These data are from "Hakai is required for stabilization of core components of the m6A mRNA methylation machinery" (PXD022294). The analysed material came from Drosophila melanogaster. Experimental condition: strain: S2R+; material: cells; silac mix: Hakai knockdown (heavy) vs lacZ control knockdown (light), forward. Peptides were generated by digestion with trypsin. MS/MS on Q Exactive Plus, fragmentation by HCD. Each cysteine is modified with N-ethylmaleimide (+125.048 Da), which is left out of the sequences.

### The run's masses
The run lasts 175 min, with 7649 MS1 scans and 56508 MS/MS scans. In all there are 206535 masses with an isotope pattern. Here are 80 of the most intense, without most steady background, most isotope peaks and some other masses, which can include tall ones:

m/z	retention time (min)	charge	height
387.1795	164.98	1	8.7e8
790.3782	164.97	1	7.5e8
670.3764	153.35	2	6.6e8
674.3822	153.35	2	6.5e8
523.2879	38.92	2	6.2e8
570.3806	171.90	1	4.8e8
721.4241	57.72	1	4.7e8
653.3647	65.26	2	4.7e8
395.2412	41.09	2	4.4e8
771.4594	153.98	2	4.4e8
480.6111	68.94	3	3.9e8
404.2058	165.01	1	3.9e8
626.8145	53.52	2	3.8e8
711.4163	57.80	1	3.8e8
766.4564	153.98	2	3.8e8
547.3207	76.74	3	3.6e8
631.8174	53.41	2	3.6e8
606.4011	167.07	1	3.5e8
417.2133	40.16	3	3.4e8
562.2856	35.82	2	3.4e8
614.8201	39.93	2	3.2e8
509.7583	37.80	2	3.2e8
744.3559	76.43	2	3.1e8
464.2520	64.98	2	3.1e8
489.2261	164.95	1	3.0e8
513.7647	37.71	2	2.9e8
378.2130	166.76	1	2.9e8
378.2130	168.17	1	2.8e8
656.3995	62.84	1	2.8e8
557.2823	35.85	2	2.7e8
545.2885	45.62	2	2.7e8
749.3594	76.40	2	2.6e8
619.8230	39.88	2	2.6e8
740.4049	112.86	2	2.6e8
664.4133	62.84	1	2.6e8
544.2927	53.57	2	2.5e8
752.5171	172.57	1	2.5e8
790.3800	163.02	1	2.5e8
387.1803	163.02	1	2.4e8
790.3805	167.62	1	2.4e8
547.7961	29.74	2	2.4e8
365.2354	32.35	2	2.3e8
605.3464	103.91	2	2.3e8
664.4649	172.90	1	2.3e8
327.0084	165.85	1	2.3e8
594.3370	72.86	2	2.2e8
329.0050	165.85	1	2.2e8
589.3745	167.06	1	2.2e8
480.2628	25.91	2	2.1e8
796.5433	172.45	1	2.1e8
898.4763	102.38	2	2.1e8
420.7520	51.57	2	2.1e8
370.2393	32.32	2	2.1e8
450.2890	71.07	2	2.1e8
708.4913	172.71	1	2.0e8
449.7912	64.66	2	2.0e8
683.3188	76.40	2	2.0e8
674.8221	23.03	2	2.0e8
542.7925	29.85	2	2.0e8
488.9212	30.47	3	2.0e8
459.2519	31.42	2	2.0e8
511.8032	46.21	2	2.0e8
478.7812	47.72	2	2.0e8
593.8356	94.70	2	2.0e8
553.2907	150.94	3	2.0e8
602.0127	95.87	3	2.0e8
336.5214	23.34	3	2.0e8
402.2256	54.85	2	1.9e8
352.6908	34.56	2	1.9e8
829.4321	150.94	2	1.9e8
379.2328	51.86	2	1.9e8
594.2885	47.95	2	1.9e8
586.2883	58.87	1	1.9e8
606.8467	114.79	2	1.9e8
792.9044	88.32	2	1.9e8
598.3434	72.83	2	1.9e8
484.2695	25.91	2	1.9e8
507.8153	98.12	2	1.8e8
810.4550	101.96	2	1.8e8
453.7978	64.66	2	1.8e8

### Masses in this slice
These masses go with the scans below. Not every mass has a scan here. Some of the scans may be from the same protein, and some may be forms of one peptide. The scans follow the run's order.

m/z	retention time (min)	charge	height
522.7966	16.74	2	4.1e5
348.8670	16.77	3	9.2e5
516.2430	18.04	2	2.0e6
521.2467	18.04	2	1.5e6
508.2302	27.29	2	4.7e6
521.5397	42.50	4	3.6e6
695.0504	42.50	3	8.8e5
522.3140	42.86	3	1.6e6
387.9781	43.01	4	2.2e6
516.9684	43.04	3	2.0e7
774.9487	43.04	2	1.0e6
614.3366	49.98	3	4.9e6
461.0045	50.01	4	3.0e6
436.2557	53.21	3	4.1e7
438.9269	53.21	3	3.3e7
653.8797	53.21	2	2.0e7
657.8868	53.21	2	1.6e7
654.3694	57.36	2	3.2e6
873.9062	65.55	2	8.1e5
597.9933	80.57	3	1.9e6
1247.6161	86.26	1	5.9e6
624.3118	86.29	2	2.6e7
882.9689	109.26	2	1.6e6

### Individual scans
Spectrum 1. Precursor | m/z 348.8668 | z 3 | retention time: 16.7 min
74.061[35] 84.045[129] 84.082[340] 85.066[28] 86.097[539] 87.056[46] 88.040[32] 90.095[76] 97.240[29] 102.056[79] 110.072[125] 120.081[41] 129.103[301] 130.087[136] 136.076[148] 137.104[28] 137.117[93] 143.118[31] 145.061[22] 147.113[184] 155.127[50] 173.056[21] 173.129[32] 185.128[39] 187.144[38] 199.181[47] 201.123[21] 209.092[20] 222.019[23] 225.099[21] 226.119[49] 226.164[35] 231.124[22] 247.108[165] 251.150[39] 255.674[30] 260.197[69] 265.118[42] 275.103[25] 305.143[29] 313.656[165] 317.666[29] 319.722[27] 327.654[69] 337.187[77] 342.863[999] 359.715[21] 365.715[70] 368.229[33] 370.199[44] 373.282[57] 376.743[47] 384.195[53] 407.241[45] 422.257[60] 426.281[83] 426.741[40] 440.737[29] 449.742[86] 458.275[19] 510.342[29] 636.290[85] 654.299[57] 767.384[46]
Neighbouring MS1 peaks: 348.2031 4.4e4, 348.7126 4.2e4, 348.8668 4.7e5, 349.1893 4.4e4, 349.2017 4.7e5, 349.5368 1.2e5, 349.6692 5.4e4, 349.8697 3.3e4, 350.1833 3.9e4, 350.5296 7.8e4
What each peak is: 147.113 [y1 +K], 74.061 [y1^2+], 260.197 [y2 +L], 373.282 [y3 +L], 187.144 [y3^2+], 510.342 [y4 +H], 255.674 [y4^2+], 319.722 [y5^2+ +K], 376.743 [y6^2+ +N], 458.275 [y7^2+ +Y], 449.742 [b7^2+], 129.103 [y1-H2O], 130.087 [y1-NH3], 368.229 [y6-NH3^2+], 275.103 [b2-H2O], 654.299 [b5-H2O], 327.654 [b5-H2O^2+], 767.384 [b6-H2O], 384.195 [b6-H2O^2+], 440.737 [b7-H2O^2+], 102.056 [a1], 265.118 [a2], 342.863 [prec-H2O^3+], 251.150 [int. HL], 84.045 [imm(E-H2O)], 84.082 [imm(K-NH3)], 86.097 [imm(L/I)], 87.056 [imm(N)], 110.072 [imm(H)], 136.076 [imm(Y)]
Proposed peptides:
1. EYNKHLLK (99%)

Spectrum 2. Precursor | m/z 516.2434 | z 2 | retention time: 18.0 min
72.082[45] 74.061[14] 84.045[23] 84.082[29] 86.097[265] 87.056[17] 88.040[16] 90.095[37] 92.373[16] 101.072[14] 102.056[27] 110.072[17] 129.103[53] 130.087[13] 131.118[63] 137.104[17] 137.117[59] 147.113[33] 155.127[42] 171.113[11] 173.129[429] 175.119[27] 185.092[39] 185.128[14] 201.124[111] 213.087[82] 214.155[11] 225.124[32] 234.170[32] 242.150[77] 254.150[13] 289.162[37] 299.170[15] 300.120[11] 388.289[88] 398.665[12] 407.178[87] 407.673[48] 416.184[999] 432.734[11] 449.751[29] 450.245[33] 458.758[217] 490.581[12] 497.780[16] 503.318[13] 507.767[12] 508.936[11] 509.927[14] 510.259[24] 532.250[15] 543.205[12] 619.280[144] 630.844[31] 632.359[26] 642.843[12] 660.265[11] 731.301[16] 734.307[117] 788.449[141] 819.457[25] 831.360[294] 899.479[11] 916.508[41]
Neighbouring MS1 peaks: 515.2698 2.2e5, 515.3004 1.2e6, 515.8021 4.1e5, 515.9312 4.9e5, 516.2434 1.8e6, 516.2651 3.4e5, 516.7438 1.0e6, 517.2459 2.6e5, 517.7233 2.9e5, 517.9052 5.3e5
What each peak is: 175.119 [y1 +R], 289.162 [y2 +N], 532.250 [y4 +NE], 619.280 [y5 +S], 734.307 [y6 +D], 831.360 [y7 +P], 416.184 [y7^2+], 201.124 [b2 +SL], 407.178 [y7-H2O^2+], 407.673 [y7-NH3^2+], 173.129 [a2], 185.092 [int. PD-CO], 213.087 [int. PD], 300.120 [int. PDS], 543.205 [int. PDSNE], 84.045 [imm(E-H2O)], 86.097 [imm(L/I)], 87.056 [imm(N)], 88.040 [imm(D)], 102.056 [imm(E)]
Proposed peptides:
1. SLPDSNENR (99%)

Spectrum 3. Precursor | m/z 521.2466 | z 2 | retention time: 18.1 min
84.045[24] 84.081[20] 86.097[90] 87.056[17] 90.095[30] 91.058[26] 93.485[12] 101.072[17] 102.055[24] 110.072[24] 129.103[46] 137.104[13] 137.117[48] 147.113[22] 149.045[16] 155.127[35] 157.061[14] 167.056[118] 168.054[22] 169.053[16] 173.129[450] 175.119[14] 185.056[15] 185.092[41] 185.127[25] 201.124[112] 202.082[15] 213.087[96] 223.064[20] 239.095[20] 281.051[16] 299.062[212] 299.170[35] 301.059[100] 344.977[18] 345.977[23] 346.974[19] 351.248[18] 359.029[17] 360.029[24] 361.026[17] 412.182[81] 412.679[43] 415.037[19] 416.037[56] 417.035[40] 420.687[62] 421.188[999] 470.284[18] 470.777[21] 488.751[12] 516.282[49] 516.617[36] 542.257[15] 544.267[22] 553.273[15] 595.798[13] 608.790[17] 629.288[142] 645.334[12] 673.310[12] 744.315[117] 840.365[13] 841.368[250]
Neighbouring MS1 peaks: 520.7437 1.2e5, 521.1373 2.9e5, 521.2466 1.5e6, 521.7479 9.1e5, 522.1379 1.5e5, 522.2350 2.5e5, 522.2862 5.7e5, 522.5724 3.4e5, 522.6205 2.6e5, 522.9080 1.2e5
Relative to scan 2, the neutral mass is about 10.01 Da heavier. The peaks in common include that scan's b2. Shifted by that mass: that scan's y1 to 185.127, y2 to 299.170, y4 to 542.257, y5 to 629.288, y6 to 744.315.
What each peak is: 185.127 [y1 +R[Label:13C(6)15N(4)]], 299.170 [y2 +N], 542.257 [y4 +NE], 629.288 [y5 +S], 744.315 [y6 +D], 841.368 [y7 +P], 421.188 [y7^2+], 201.124 [b2 +SL], 412.182 [y7-H2O^2+], 412.679 [y7-NH3^2+], 173.129 [a2], 185.092 [int. PD-CO], 202.082 [int. SN], 213.087 [int. PD], 84.045 [imm(E-H2O)], 86.097 [imm(L/I)], 87.056 [imm(N)], 102.055 [imm(E)]
Proposed peptides:
1. SLPDSNENR[Label:13C(6)15N(4)] (99%)

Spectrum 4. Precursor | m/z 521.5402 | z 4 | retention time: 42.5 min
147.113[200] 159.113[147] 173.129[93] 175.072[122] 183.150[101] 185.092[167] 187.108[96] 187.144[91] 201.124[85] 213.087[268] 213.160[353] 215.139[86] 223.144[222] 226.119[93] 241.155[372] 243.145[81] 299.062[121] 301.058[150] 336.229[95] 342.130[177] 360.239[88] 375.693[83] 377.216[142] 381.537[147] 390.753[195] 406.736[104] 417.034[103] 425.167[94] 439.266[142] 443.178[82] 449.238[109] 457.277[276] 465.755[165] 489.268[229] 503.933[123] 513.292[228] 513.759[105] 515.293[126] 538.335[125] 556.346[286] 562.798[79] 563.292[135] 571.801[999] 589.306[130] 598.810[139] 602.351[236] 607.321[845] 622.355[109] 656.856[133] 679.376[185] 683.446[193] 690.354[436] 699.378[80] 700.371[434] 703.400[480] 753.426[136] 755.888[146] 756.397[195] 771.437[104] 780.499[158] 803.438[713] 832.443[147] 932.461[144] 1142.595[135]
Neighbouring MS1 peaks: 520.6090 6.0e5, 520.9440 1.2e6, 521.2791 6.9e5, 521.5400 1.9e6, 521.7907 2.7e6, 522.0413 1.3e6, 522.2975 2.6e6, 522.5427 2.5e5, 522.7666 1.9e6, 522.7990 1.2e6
What each peak is: 147.113 [y1 +K], 932.461 [y7], 1142.595 [y9 +PI], 571.801 [y9^2+], 381.537 [y9^3+], 607.321 [y10^2+ +A], 656.856 [y11^2+ +V], 700.371 [y12^2+ +S], 243.145 [b2 +NK], 457.277 [b4 +LT], 556.346 [b5 +V], 771.437 [b7 +QS], 562.798 [y9-H2O^2+], 563.292 [y9-NH3^2+], 598.810 [y10-NH3^2+], 755.888 [y13-NH3^2+], 226.119 [b2-NH3], 439.266 [b4-H2O], 538.335 [b5-H2O], 753.426 [b7-H2O], 377.216 [b7-H2O^2+], 756.397 [y13-NH3^2+ 13C]
Proposed peptides:
1. NKLTVQSVAPINHKEYNK (99%)

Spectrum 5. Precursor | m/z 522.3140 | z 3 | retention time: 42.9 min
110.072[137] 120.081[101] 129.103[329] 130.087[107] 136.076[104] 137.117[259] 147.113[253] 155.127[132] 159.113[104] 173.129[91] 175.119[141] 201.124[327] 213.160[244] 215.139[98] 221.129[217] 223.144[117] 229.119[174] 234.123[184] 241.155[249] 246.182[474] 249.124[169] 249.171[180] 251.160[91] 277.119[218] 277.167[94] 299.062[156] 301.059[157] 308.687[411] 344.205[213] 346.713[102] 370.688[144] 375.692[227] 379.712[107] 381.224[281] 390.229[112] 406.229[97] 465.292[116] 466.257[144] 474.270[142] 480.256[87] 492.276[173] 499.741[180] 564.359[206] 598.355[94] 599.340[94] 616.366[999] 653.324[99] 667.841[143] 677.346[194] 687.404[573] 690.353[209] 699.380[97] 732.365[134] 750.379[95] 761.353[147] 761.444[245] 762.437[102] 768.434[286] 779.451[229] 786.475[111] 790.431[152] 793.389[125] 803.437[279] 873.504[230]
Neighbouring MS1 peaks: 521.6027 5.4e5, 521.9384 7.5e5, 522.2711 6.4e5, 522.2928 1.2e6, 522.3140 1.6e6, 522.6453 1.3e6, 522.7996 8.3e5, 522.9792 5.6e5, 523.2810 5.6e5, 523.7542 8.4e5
What each peak is: 155.127 [y1 +K[Label:13C(6)15N(2)]], 406.229 [y3 +NH], 616.366 [y5 +PI], 308.687 [y5^2+], 687.404 [y6 +A], 344.205 [y6^2+], 786.475 [y7 +V], 873.504 [y8 +S], 251.160 [b2 +NK[Label:13C(6)15N(2)]], 465.292 [b4 +LT], 564.359 [b5 +V], 346.713 [b6^2+ +Q], 779.451 [b7 +S], 390.229 [b7^2+], 137.117 [y1-H2O], 599.340 [y5-NH3], 492.276 [y9-H2O^2+], 761.444 [b7-H2O], 381.224 [b7-H2O^2+], 110.072 [imm(H)]
Proposed peptides:
1. NK[Label:13C(6)15N(2)]LTVQSVAPINHK[Label:13C(6)15N(2)] (90%)

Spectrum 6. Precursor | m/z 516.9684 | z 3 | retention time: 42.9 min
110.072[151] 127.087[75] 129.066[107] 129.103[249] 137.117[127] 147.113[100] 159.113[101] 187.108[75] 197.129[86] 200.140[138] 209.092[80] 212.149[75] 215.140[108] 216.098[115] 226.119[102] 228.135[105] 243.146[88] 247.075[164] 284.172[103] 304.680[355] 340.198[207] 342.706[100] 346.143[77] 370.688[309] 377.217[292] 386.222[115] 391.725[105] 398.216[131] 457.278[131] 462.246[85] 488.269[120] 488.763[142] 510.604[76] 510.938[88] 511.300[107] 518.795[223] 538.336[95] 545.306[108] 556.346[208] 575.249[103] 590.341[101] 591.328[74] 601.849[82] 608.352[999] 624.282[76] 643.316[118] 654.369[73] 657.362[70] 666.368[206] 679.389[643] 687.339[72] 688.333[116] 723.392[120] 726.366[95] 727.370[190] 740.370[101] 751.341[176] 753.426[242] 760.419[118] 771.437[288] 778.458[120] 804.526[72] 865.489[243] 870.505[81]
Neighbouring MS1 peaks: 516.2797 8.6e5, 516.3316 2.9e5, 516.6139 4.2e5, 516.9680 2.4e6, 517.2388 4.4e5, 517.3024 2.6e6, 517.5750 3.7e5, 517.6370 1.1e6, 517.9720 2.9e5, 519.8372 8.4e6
Against scan 4, this peptide measures about 534.25 Da lighter. Recurring here: that scan's b2, b4, b5, b7 and y1. Shifted by that mass, divided by the ion's charge: that scan's y7 to 398.216 (y3 here), y9 to 608.352 (y5 here), y9^2+ to 304.680 (y5^2+ here), y10^2+ to 340.198 (y6^2+ here).
What each peak is: 147.113 [y1 +K], 284.172 [y2 +H], 398.216 [y3 +N], 511.300 [y4 +I], 608.352 [y5 +P], 304.680 [y5^2+], 679.389 [y6 +A], 340.198 [y6^2+], 778.458 [y7 +V], 865.489 [y8 +S], 243.146 [b2 +NK], 457.278 [b4 +LT], 556.346 [b5 +V], 342.706 [b6^2+ +Q], 771.437 [b7 +S], 386.222 [b7^2+], 870.505 [b8 +V], 129.103 [y1-H2O], 591.328 [y5-NH3], 488.269 [y9-H2O^2+], 488.763 [y9-NH3^2+], 226.119 [b2-NH3], 538.336 [b5-H2O], 753.426 [b7-H2O], 377.217 [b7-H2O^2+], 159.113 [int. SV-CO], 187.108 [int. SV], 197.129 [int. LT-H2O], 200.140 [int. VQ-CO], 215.140 [int. LT], 216.098 [int. QS], 228.135 [int. VQ], 462.246 [int. PINH], 110.072 [imm(H)]
Proposed peptides:
1. NKLTVQSVAPINHK (99%)

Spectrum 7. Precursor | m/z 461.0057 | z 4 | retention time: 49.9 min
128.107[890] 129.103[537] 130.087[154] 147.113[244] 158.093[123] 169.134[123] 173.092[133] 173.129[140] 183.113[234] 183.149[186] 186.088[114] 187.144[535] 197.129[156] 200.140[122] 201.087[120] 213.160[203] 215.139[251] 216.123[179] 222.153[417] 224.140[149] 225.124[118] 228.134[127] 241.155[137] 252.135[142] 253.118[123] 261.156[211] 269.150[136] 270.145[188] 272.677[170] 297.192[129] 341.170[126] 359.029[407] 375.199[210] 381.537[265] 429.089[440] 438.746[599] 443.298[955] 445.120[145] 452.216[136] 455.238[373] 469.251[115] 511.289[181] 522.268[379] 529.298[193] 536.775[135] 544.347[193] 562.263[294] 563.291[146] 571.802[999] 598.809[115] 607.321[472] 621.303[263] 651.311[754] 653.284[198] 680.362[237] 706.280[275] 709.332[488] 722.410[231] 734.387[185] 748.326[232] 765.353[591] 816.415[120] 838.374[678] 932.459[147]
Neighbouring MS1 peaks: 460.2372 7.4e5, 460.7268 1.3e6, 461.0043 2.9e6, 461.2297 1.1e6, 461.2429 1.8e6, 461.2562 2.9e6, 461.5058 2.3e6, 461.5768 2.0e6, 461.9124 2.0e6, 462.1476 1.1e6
Against scan 4, the neutral mass is about 242.14 Da lighter. Shared peaks include scan 4's y1, y7, y9^2+, y9^3+ and y10^2+. Shifted by that mass: scan 4's b4 to 215.139 (b2 here), b7 to 529.298 (b5 here).
What each peak is: 147.113 [y1 +K], 261.156 [y2 +N], 932.459 [y7], 571.802 [y9^2+ +PI], 381.537 [y9^3+], 607.321 [y10^2+ +A], 215.139 [b2 +LT], 529.298 [b5 +VQS], 129.103 [y1-H2O], 130.087 [y1-NH3], 563.291 [y9-NH3^2+], 598.809 [y10-NH3^2+], 197.129 [b2-H2O], 511.289 [b5-H2O], 187.144 [a2]
Proposed peptides:
1. LTVQSVAPINHKEYNK (90%)

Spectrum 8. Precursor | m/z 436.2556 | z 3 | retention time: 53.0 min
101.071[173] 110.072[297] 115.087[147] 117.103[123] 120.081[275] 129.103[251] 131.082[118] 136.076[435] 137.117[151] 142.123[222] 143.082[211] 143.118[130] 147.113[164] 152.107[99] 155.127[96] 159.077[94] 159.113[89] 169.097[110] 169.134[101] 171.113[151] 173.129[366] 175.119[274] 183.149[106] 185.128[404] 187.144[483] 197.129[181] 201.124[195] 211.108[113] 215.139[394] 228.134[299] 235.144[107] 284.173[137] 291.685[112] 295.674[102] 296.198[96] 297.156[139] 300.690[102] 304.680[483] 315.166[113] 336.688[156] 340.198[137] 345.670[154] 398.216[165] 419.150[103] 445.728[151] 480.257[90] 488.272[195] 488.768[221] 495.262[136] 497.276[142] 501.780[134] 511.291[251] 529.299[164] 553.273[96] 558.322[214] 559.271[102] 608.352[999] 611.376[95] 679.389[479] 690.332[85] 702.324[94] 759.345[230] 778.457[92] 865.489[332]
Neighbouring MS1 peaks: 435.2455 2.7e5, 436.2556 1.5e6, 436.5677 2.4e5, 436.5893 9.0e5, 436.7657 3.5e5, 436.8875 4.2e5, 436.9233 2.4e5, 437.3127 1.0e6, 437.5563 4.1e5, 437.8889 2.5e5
Compared with scan 6, the neutral mass is about 242.14 Da lighter. Recurring here: that scan's y2, y3, y5, y5^2+, y6, y6^2+, y7 and y8. Shifted by that mass: scan 6's b4 to 215.139 (b2 here), b7 to 529.299 (b5 here).
What each peak is: 147.113 [y1 +K], 284.173 [y2 +H], 398.216 [y3 +N], 608.352 [y5 +PI], 304.680 [y5^2+], 679.389 [y6 +A], 340.198 [y6^2+], 778.457 [y7 +V], 865.489 [y8 +S], 497.276 [y9^2+ +Q], 215.139 [b2 +LT], 529.299 [b5 +VQS], 129.103 [y1-H2O], 488.272 [y9-H2O^2+], 488.768 [y9-NH3^2+], 197.129 [b2-H2O], 296.198 [b3-H2O], 187.144 [a2], 143.118 [int. VA-CO], 169.097 [int. AP], 171.113 [int. VA], 173.129 [int. TV-CO], 201.124 [int. TV], 228.134 [int. VQ], 297.156 [int. VQS-H2O], 315.166 [int. VQS], 101.071 [imm(Q)], 110.072 [imm(H)]
Proposed peptides:
1. LTVQSVAPINHK (99%)

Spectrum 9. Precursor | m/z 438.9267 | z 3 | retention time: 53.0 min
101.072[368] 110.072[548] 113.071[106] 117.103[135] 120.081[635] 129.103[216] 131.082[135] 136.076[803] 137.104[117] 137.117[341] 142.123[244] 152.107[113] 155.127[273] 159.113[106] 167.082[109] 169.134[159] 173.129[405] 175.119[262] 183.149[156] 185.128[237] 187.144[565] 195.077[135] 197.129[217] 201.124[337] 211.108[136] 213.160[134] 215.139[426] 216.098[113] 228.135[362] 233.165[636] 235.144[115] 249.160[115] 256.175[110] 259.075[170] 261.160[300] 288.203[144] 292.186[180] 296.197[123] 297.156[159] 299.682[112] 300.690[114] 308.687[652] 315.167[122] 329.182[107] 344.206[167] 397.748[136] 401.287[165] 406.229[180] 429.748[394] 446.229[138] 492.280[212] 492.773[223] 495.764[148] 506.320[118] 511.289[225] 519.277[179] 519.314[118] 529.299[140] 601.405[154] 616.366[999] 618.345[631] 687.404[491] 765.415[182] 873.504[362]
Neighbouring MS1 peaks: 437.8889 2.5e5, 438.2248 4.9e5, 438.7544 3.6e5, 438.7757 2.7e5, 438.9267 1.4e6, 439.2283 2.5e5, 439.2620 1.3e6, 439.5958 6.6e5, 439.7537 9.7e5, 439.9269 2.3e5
Compared with scan 8, this peptide measures about 8.01 Da heavier. Shared peaks include that scan's b2 and b5. Shifted by that mass, divided by the ion's charge: that scan's y1 to 155.127, y2 to 292.186, y3 to 406.229, y5 to 616.366, y5^2+ to 308.687.
What each peak is: 155.127 [y1 +K[Label:13C(6)15N(2)]], 292.186 [y2 +H], 406.229 [y3 +N], 519.314 [y4 +I], 616.366 [y5 +P], 308.687 [y5^2+], 687.404 [y6 +A], 344.206 [y6^2+], 873.504 [y8 +SV], 215.139 [b2 +LT], 529.299 [b5 +VQS], 137.117 [y1-H2O], 492.280 [y9-H2O^2+], 492.773 [y9-NH3^2+], 197.129 [b2-H2O], 296.197 [b3-H2O], 511.289 [b5-H2O], 187.144 [a2], 297.156 [int. VQS-H2O], 315.167 [int. VQS], 329.182 [int. TVQ], 101.072 [imm(Q)], 110.072 [imm(H)]
Proposed peptides:
1. LTVQSVAPINHK[Label:13C(6)15N(2)] (99%)

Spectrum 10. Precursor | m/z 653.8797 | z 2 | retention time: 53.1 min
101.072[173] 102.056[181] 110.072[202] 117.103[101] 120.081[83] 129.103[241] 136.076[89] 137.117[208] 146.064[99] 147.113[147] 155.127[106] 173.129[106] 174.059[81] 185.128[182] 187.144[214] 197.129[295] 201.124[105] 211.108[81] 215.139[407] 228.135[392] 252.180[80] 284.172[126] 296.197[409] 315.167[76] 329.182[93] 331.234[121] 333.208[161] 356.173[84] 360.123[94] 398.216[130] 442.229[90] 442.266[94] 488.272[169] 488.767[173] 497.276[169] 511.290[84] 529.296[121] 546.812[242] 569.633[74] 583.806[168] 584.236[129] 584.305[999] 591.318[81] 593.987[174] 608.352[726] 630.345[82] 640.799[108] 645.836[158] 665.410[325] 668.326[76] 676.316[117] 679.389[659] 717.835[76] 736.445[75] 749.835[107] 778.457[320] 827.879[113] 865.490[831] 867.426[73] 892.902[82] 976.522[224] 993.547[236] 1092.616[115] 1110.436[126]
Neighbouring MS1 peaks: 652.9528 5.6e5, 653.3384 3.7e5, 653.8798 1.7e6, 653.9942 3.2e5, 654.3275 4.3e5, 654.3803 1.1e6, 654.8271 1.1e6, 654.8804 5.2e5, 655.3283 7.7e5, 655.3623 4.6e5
The same neutral mass as scan 8, at another charge and at about the same time. The peaks in common include scan 8's y1, y2, y3, y5, y6, y7, y8 and y9^2+.
What each peak is: 147.113 [y1 +K], 284.172 [y2 +H], 398.216 [y3 +N], 608.352 [y5 +PI], 679.389 [y6 +A], 778.457 [y7 +V], 865.490 [y8 +S], 993.547 [y9 +Q], 497.276 [y9^2+], 1092.616 [y10 +V], 546.812 [y10^2+], 215.139 [b2 +LT], 442.266 [b4 +VQ], 529.296 [b5 +S], 129.103 [y1-H2O], 976.522 [y9-NH3], 488.272 [y9-H2O^2+], 488.767 [y9-NH3^2+], 197.129 [b2-H2O], 296.197 [b3-H2O], 187.144 [a2], 173.129 [int. TV-CO], 201.124 [int. TV], 228.135 [int. VQ], 315.167 [int. VQS], 329.182 [int. TVQ], 101.072 [imm(Q)], 110.072 [imm(H)]
Proposed peptides:
1. LTVQSVAPINHK (99%)

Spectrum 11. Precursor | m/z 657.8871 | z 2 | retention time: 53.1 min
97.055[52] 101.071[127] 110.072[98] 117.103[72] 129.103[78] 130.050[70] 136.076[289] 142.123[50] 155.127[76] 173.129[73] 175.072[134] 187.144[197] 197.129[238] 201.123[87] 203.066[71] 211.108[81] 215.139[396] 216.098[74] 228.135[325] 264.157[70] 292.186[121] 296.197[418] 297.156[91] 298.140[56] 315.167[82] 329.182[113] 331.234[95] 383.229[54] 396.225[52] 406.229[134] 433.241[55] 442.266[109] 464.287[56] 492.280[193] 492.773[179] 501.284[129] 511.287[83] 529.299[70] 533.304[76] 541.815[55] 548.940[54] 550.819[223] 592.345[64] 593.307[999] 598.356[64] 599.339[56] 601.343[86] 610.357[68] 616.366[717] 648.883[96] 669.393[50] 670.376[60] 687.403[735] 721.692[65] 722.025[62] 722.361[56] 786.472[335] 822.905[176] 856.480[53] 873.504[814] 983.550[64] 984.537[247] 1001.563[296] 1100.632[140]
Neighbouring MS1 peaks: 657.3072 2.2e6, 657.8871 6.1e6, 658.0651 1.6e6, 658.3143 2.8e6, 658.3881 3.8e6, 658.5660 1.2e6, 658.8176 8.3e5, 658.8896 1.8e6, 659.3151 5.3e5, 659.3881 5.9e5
The same neutral mass as scan 9, at another charge and at about the same time. Shared peaks include that scan's b2, b5, y1, y2, y3, y5, y6 and y8.
What each peak is: 155.127 [y1 +K[Label:13C(6)15N(2)]], 292.186 [y2 +H], 406.229 [y3 +N], 616.366 [y5 +PI], 687.403 [y6 +A], 786.472 [y7 +V], 873.504 [y8 +S], 1001.563 [y9 +Q], 501.284 [y9^2+], 1100.632 [y10 +V], 550.819 [y10^2+], 601.343 [y11^2+ +T], 215.139 [b2 +LT], 442.266 [b4 +VQ], 529.299 [b5 +S], 599.339 [y5-NH3], 670.376 [y6-NH3], 856.480 [y8-NH3], 983.550 [y9-H2O], 984.537 [y9-NH3], 492.280 [y9-H2O^2+], 492.773 [y9-NH3^2+], 541.815 [y10-H2O^2+], 197.129 [b2-H2O], 296.197 [b3-H2O], 511.287 [b5-H2O], 610.357 [b6-H2O], 187.144 [a2], 648.883 [prec-H2O^2+], 173.129 [int. TV-CO], 201.123 [int. TV], 216.098 [int. QS], 228.135 [int. VQ], 297.156 [int. VQS-H2O], 315.167 [int. VQS], 329.182 [int. TVQ], 396.225 [int. APIN], 101.071 [imm(Q)], 110.072 [imm(H)]
Proposed peptides:
1. LTVQSVAPINHK[Label:13C(6)15N(2)] (99%)

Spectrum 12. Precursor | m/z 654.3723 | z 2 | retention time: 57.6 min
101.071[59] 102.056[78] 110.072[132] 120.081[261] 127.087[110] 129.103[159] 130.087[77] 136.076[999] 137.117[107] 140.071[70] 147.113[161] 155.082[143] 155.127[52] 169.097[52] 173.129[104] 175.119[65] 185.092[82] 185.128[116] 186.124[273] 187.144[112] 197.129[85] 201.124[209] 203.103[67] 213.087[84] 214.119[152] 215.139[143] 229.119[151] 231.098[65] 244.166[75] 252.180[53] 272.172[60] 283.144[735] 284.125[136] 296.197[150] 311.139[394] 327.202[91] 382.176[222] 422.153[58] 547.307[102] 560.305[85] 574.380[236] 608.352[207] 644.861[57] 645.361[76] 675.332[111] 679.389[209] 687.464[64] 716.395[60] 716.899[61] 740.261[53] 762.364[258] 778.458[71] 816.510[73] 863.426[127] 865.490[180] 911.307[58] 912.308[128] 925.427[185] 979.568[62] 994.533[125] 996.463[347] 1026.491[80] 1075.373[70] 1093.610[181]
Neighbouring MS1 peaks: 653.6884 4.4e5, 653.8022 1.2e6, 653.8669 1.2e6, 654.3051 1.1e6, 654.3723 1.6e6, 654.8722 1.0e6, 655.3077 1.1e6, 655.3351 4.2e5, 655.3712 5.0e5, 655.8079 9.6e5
Compared with scan 8, this peptide measures about 0.99 Da heavier. Recurring here: scan 8's b2, y1, y5, y6, y7 and y8.
What each peak is: 147.113 [y1 +K], 608.352 [y5], 679.389 [y6 +A], 778.458 [y7 +V], 865.490 [y8 +S], 994.533 [y9 +Q[Deamidated]], 1093.610 [y10 +V], 547.307 [y10^2+], 215.139 [b2 +LT], 129.103 [y1-H2O], 130.087 [y1-NH3], 197.129 [b2-H2O], 296.197 [b3-H2O], 187.144 [a2], 645.361 [prec-H2O^2+], 110.072 [imm(H)]
Proposed peptides:
1. LTVQ[Deamidated]SVAPINHK (99%)

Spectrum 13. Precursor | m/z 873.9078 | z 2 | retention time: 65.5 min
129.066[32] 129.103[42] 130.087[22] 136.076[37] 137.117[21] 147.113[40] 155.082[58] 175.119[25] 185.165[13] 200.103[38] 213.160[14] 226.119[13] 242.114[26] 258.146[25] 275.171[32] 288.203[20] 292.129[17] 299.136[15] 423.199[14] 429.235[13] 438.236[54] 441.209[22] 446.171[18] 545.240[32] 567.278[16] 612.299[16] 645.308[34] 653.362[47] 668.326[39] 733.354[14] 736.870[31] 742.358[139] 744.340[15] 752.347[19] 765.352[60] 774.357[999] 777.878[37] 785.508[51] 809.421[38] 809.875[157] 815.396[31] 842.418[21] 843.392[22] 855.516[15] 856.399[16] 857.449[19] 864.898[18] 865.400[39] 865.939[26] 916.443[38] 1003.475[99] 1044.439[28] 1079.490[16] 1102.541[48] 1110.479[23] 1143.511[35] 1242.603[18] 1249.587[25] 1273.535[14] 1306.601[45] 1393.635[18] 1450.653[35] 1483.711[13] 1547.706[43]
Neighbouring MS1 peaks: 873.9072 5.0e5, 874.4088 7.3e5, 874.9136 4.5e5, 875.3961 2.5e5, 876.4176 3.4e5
What each peak is: 147.113 [y1 +K], 275.171 [y2 +Q], 438.236 [y3 +Y], 567.278 [y4 +E], 668.326 [y5 +T], 815.396 [y6 +F], 916.443 [y7 +T], 1003.475 [y8 +S], 1102.541 [y9 +V], 1249.587 [y10 +M[Oxidation]], 1306.601 [y11 +G], 1393.635 [y12 +S], 1450.653 [y13 +G], 1547.706 [y14 +P], 774.357 [y14^2+], 809.875 [y15^2+ +A], 129.066 [b2 +GA], 200.103 [b3 +A], 441.209 [b6 +PGS], 744.340 [b9 +GM[Oxidation]V], 1079.490 [b12 +STF], 129.103 [y1-H2O], 130.087 [y1-NH3], 258.146 [y2-NH3], 1242.603 [y11-CH4SO], 1483.711 [y14-CH4SO], 742.358 [y14-CH4SO^2+], 765.352 [y14-H2O^2+], 777.878 [y15-CH4SO^2+], 423.199 [b6-H2O], 864.898 [prec-H2O^2+], 865.400 [prec-NH3^2+], 155.082 [int. PG], 226.119 [int. APG], 242.114 [int. PGS], 292.129 [int. YQ], 299.136 [int. PGSG], 446.171 [int. PGSGM[Oxidation]], 545.240 [int. PGSGM[Oxidation]V], 136.076 [imm(Y)]
Proposed peptides:
1. GAAPGSGM[Oxidation]VSTFTEYQK (99%)

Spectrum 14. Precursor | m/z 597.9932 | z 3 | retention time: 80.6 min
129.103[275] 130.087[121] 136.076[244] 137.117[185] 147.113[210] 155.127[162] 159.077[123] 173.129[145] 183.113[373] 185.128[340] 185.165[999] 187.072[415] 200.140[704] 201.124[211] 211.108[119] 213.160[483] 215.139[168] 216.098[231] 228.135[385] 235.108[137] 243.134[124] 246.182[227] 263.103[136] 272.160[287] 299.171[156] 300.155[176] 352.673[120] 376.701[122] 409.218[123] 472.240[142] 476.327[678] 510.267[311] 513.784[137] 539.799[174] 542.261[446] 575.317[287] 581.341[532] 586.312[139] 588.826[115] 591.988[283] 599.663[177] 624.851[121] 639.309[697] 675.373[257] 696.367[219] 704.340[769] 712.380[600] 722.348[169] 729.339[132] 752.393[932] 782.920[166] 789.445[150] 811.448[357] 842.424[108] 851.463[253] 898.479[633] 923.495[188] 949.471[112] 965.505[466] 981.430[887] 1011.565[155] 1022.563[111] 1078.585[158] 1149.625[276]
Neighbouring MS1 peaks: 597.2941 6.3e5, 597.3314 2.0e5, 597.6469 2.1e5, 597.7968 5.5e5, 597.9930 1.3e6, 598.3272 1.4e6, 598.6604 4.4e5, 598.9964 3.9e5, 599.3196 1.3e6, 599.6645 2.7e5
What each peak is: 185.128 [y1 +R[Label:13C(6)15N(4)]], 272.160 [y2 +S], 409.218 [y3 +H], 510.267 [y4 +T], 639.309 [y5 +E], 752.393 [y6 +I], 376.701 [y6^2+], 851.463 [y7 +V], 965.505 [y8 +N], 1078.585 [y9 +L], 539.799 [y9^2+], 1149.625 [y10 +A], 575.317 [y10^2+], 624.851 [y11^2+ +V], 675.373 [y12^2+ +T], 782.920 [y14^2+ +SQ], 228.135 [b2 +QV], 211.108 [b2-NH3], 696.367 [b7-H2O], 923.495 [b9-H2O], 1022.563 [b10-H2O], 200.140 [a2], 591.988 [prec-H2O^3+], 299.171 [int. ALN]
Proposed peptides:
1. QVSQTVALNVIETHSR[Label:13C(6)15N(4)] (99%)

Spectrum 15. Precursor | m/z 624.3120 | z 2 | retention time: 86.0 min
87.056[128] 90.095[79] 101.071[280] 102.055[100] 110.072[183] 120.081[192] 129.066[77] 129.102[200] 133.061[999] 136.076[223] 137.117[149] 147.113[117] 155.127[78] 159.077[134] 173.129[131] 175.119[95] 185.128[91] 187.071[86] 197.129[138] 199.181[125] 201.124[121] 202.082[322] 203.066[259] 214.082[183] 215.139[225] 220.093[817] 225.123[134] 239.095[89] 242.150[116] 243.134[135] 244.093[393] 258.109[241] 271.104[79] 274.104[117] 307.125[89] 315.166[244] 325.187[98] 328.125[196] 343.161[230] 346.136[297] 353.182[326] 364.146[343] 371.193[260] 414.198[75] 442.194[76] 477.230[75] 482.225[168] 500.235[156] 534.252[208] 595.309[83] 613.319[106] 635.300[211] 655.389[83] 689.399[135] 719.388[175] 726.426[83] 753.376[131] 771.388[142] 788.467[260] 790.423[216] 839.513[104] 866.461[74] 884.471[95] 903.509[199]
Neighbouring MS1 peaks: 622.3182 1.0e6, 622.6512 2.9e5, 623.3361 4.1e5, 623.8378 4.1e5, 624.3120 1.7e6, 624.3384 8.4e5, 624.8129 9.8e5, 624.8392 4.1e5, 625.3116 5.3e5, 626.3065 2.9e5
What each peak is: 133.061 [y1 +N], 220.093 [y2 +S], 307.125 [y3 +S], 364.146 [y4 +G], 477.230 [y5 +I], 534.252 [y6 +G], 635.300 [y7 +T], 243.134 [b2 +EL], 371.193 [b3 +Q], 500.235 [b4 +E], 613.319 [b5 +L], 771.388 [b7 +TG], 884.471 [b8 +I], 202.082 [y2-H2O], 203.066 [y2-NH3], 346.136 [y4-H2O], 225.123 [b2-H2O], 353.182 [b3-H2O], 482.225 [b4-H2O], 595.309 [b5-H2O], 753.376 [b7-H2O], 866.461 [b8-H2O], 102.055 [a1], 215.139 [a2], 159.077 [int. TG], 242.150 [int. LQ], 258.109 [int. QE], 315.166 [int. GIGS], 87.056 [imm(N)], 101.071 [imm(Q)]
Proposed peptides:
1. ELQELTGIGSSN (99%)

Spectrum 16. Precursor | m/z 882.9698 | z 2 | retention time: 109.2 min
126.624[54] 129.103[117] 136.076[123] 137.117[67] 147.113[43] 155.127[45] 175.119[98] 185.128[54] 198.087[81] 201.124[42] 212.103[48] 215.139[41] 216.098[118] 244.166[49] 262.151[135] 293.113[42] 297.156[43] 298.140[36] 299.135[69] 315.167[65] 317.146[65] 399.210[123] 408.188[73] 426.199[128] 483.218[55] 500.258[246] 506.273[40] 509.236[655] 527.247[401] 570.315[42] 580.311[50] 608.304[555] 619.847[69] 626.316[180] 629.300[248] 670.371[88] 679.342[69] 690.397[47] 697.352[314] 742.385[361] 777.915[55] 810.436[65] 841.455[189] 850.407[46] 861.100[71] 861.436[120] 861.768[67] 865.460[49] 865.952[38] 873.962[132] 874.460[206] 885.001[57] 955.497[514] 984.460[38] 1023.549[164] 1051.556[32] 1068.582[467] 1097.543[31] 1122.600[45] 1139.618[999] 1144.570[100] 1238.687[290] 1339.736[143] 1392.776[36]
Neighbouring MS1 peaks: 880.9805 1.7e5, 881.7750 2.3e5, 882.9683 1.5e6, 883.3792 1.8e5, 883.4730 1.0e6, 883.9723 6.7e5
What each peak is: 175.119 [y1 +R], 262.151 [y2 +S], 399.210 [y3 +H], 500.258 [y4 +T], 629.300 [y5 +E], 742.385 [y6 +I], 841.455 [y7 +V], 955.497 [y8 +N], 1068.582 [y9 +L], 1139.618 [y10 +A], 570.315 [y10^2+], 1238.687 [y11 +V], 619.847 [y11^2+], 1339.736 [y12 +T], 670.371 [y12^2+], 777.915 [y14^2+ +SQ], 298.140 [b3 +[Gln->pyro-Glu]-QVS], 426.199 [b4 +Q], 527.247 [b5 +T], 626.316 [b6 +V], 697.352 [b7 +A], 810.436 [b8 +L], 1023.549 [b10 +NV], 1051.556 [y9-NH3], 1122.600 [y10-NH3], 408.188 [b4-H2O], 509.236 [b5-H2O], 608.304 [b6-H2O], 679.342 [b7-H2O], 873.962 [prec-H2O^2+], 874.460 [prec-NH3^2+], 185.128 [int. AL], 198.087 [int. SQ-H2O], 201.124 [int. TV], 216.098 [int. SQ], 297.156 [int. VSQ-H2O], 299.135 [int. SQT-H2O], 315.167 [int. VSQ], 317.146 [int. SQT]
Proposed peptides:
1. [Gln->pyro-Glu]-QVSQTVALNVIETHSR (99%)

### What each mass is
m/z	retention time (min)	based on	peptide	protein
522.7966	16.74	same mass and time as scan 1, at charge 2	EYNKHLLK	RPA1
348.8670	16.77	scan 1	EYNKHLLK	RPA1
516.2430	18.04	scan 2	SLPDSNENR	Tbc1d22
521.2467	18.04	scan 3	SLPDSNENR[Label:13C(6)15N(4)]	Tbc1d22
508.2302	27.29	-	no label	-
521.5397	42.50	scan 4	NKLTVQSVAPINHKEYNK	RPA1
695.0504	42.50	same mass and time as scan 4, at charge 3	NKLTVQSVAPINHKEYNK	RPA1
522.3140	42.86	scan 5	NK[Label:13C(6)15N(2)]LTVQSVAPINHK[Label:13C(6)15N(2)]	RPA1
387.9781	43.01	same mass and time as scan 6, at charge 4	NKLTVQSVAPINHK	RPA1
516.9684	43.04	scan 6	NKLTVQSVAPINHK	RPA1
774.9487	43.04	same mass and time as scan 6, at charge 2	NKLTVQSVAPINHK	RPA1
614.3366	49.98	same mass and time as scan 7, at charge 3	LTVQSVAPINHKEYNK	RPA1
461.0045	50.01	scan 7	LTVQSVAPINHKEYNK	RPA1
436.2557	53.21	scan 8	LTVQSVAPINHK	RPA1
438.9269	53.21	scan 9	LTVQSVAPINHK[Label:13C(6)15N(2)]	RPA1
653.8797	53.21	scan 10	LTVQSVAPINHK	RPA1
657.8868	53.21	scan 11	LTVQSVAPINHK[Label:13C(6)15N(2)]	RPA1
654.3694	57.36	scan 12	LTVQ[Deamidated]SVAPINHK	RPA1
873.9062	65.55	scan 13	GAAPGSGM[Oxidation]VSTFTEYQK	Tbc1d22
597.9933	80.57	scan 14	QVSQTVALNVIETHSR[Label:13C(6)15N(4)]	Tbc1d22
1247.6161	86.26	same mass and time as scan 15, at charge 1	ELQELTGIGSSN	RPA1
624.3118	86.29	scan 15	ELQELTGIGSSN	RPA1
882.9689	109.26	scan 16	[Gln->pyro-Glu]-QVSQTVALNVIETHSR	Tbc1d22

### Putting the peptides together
- Scans 1, 4, 5, 6, 7, 8, 9, 10, 11, 12 and 15: 6 peptides of Replication protein A 70 kDa DNA-binding subunit (RPA1, Q24492). These scans cover residues 570-603 of its 603 residues.
- Scans 2, 3, 13, 14 and 16: 3 peptides of LD44506p (Tbc1d22, Q95RC5). These scans cover residues 83-99, 136-151 and 186-194 of its 546 residues.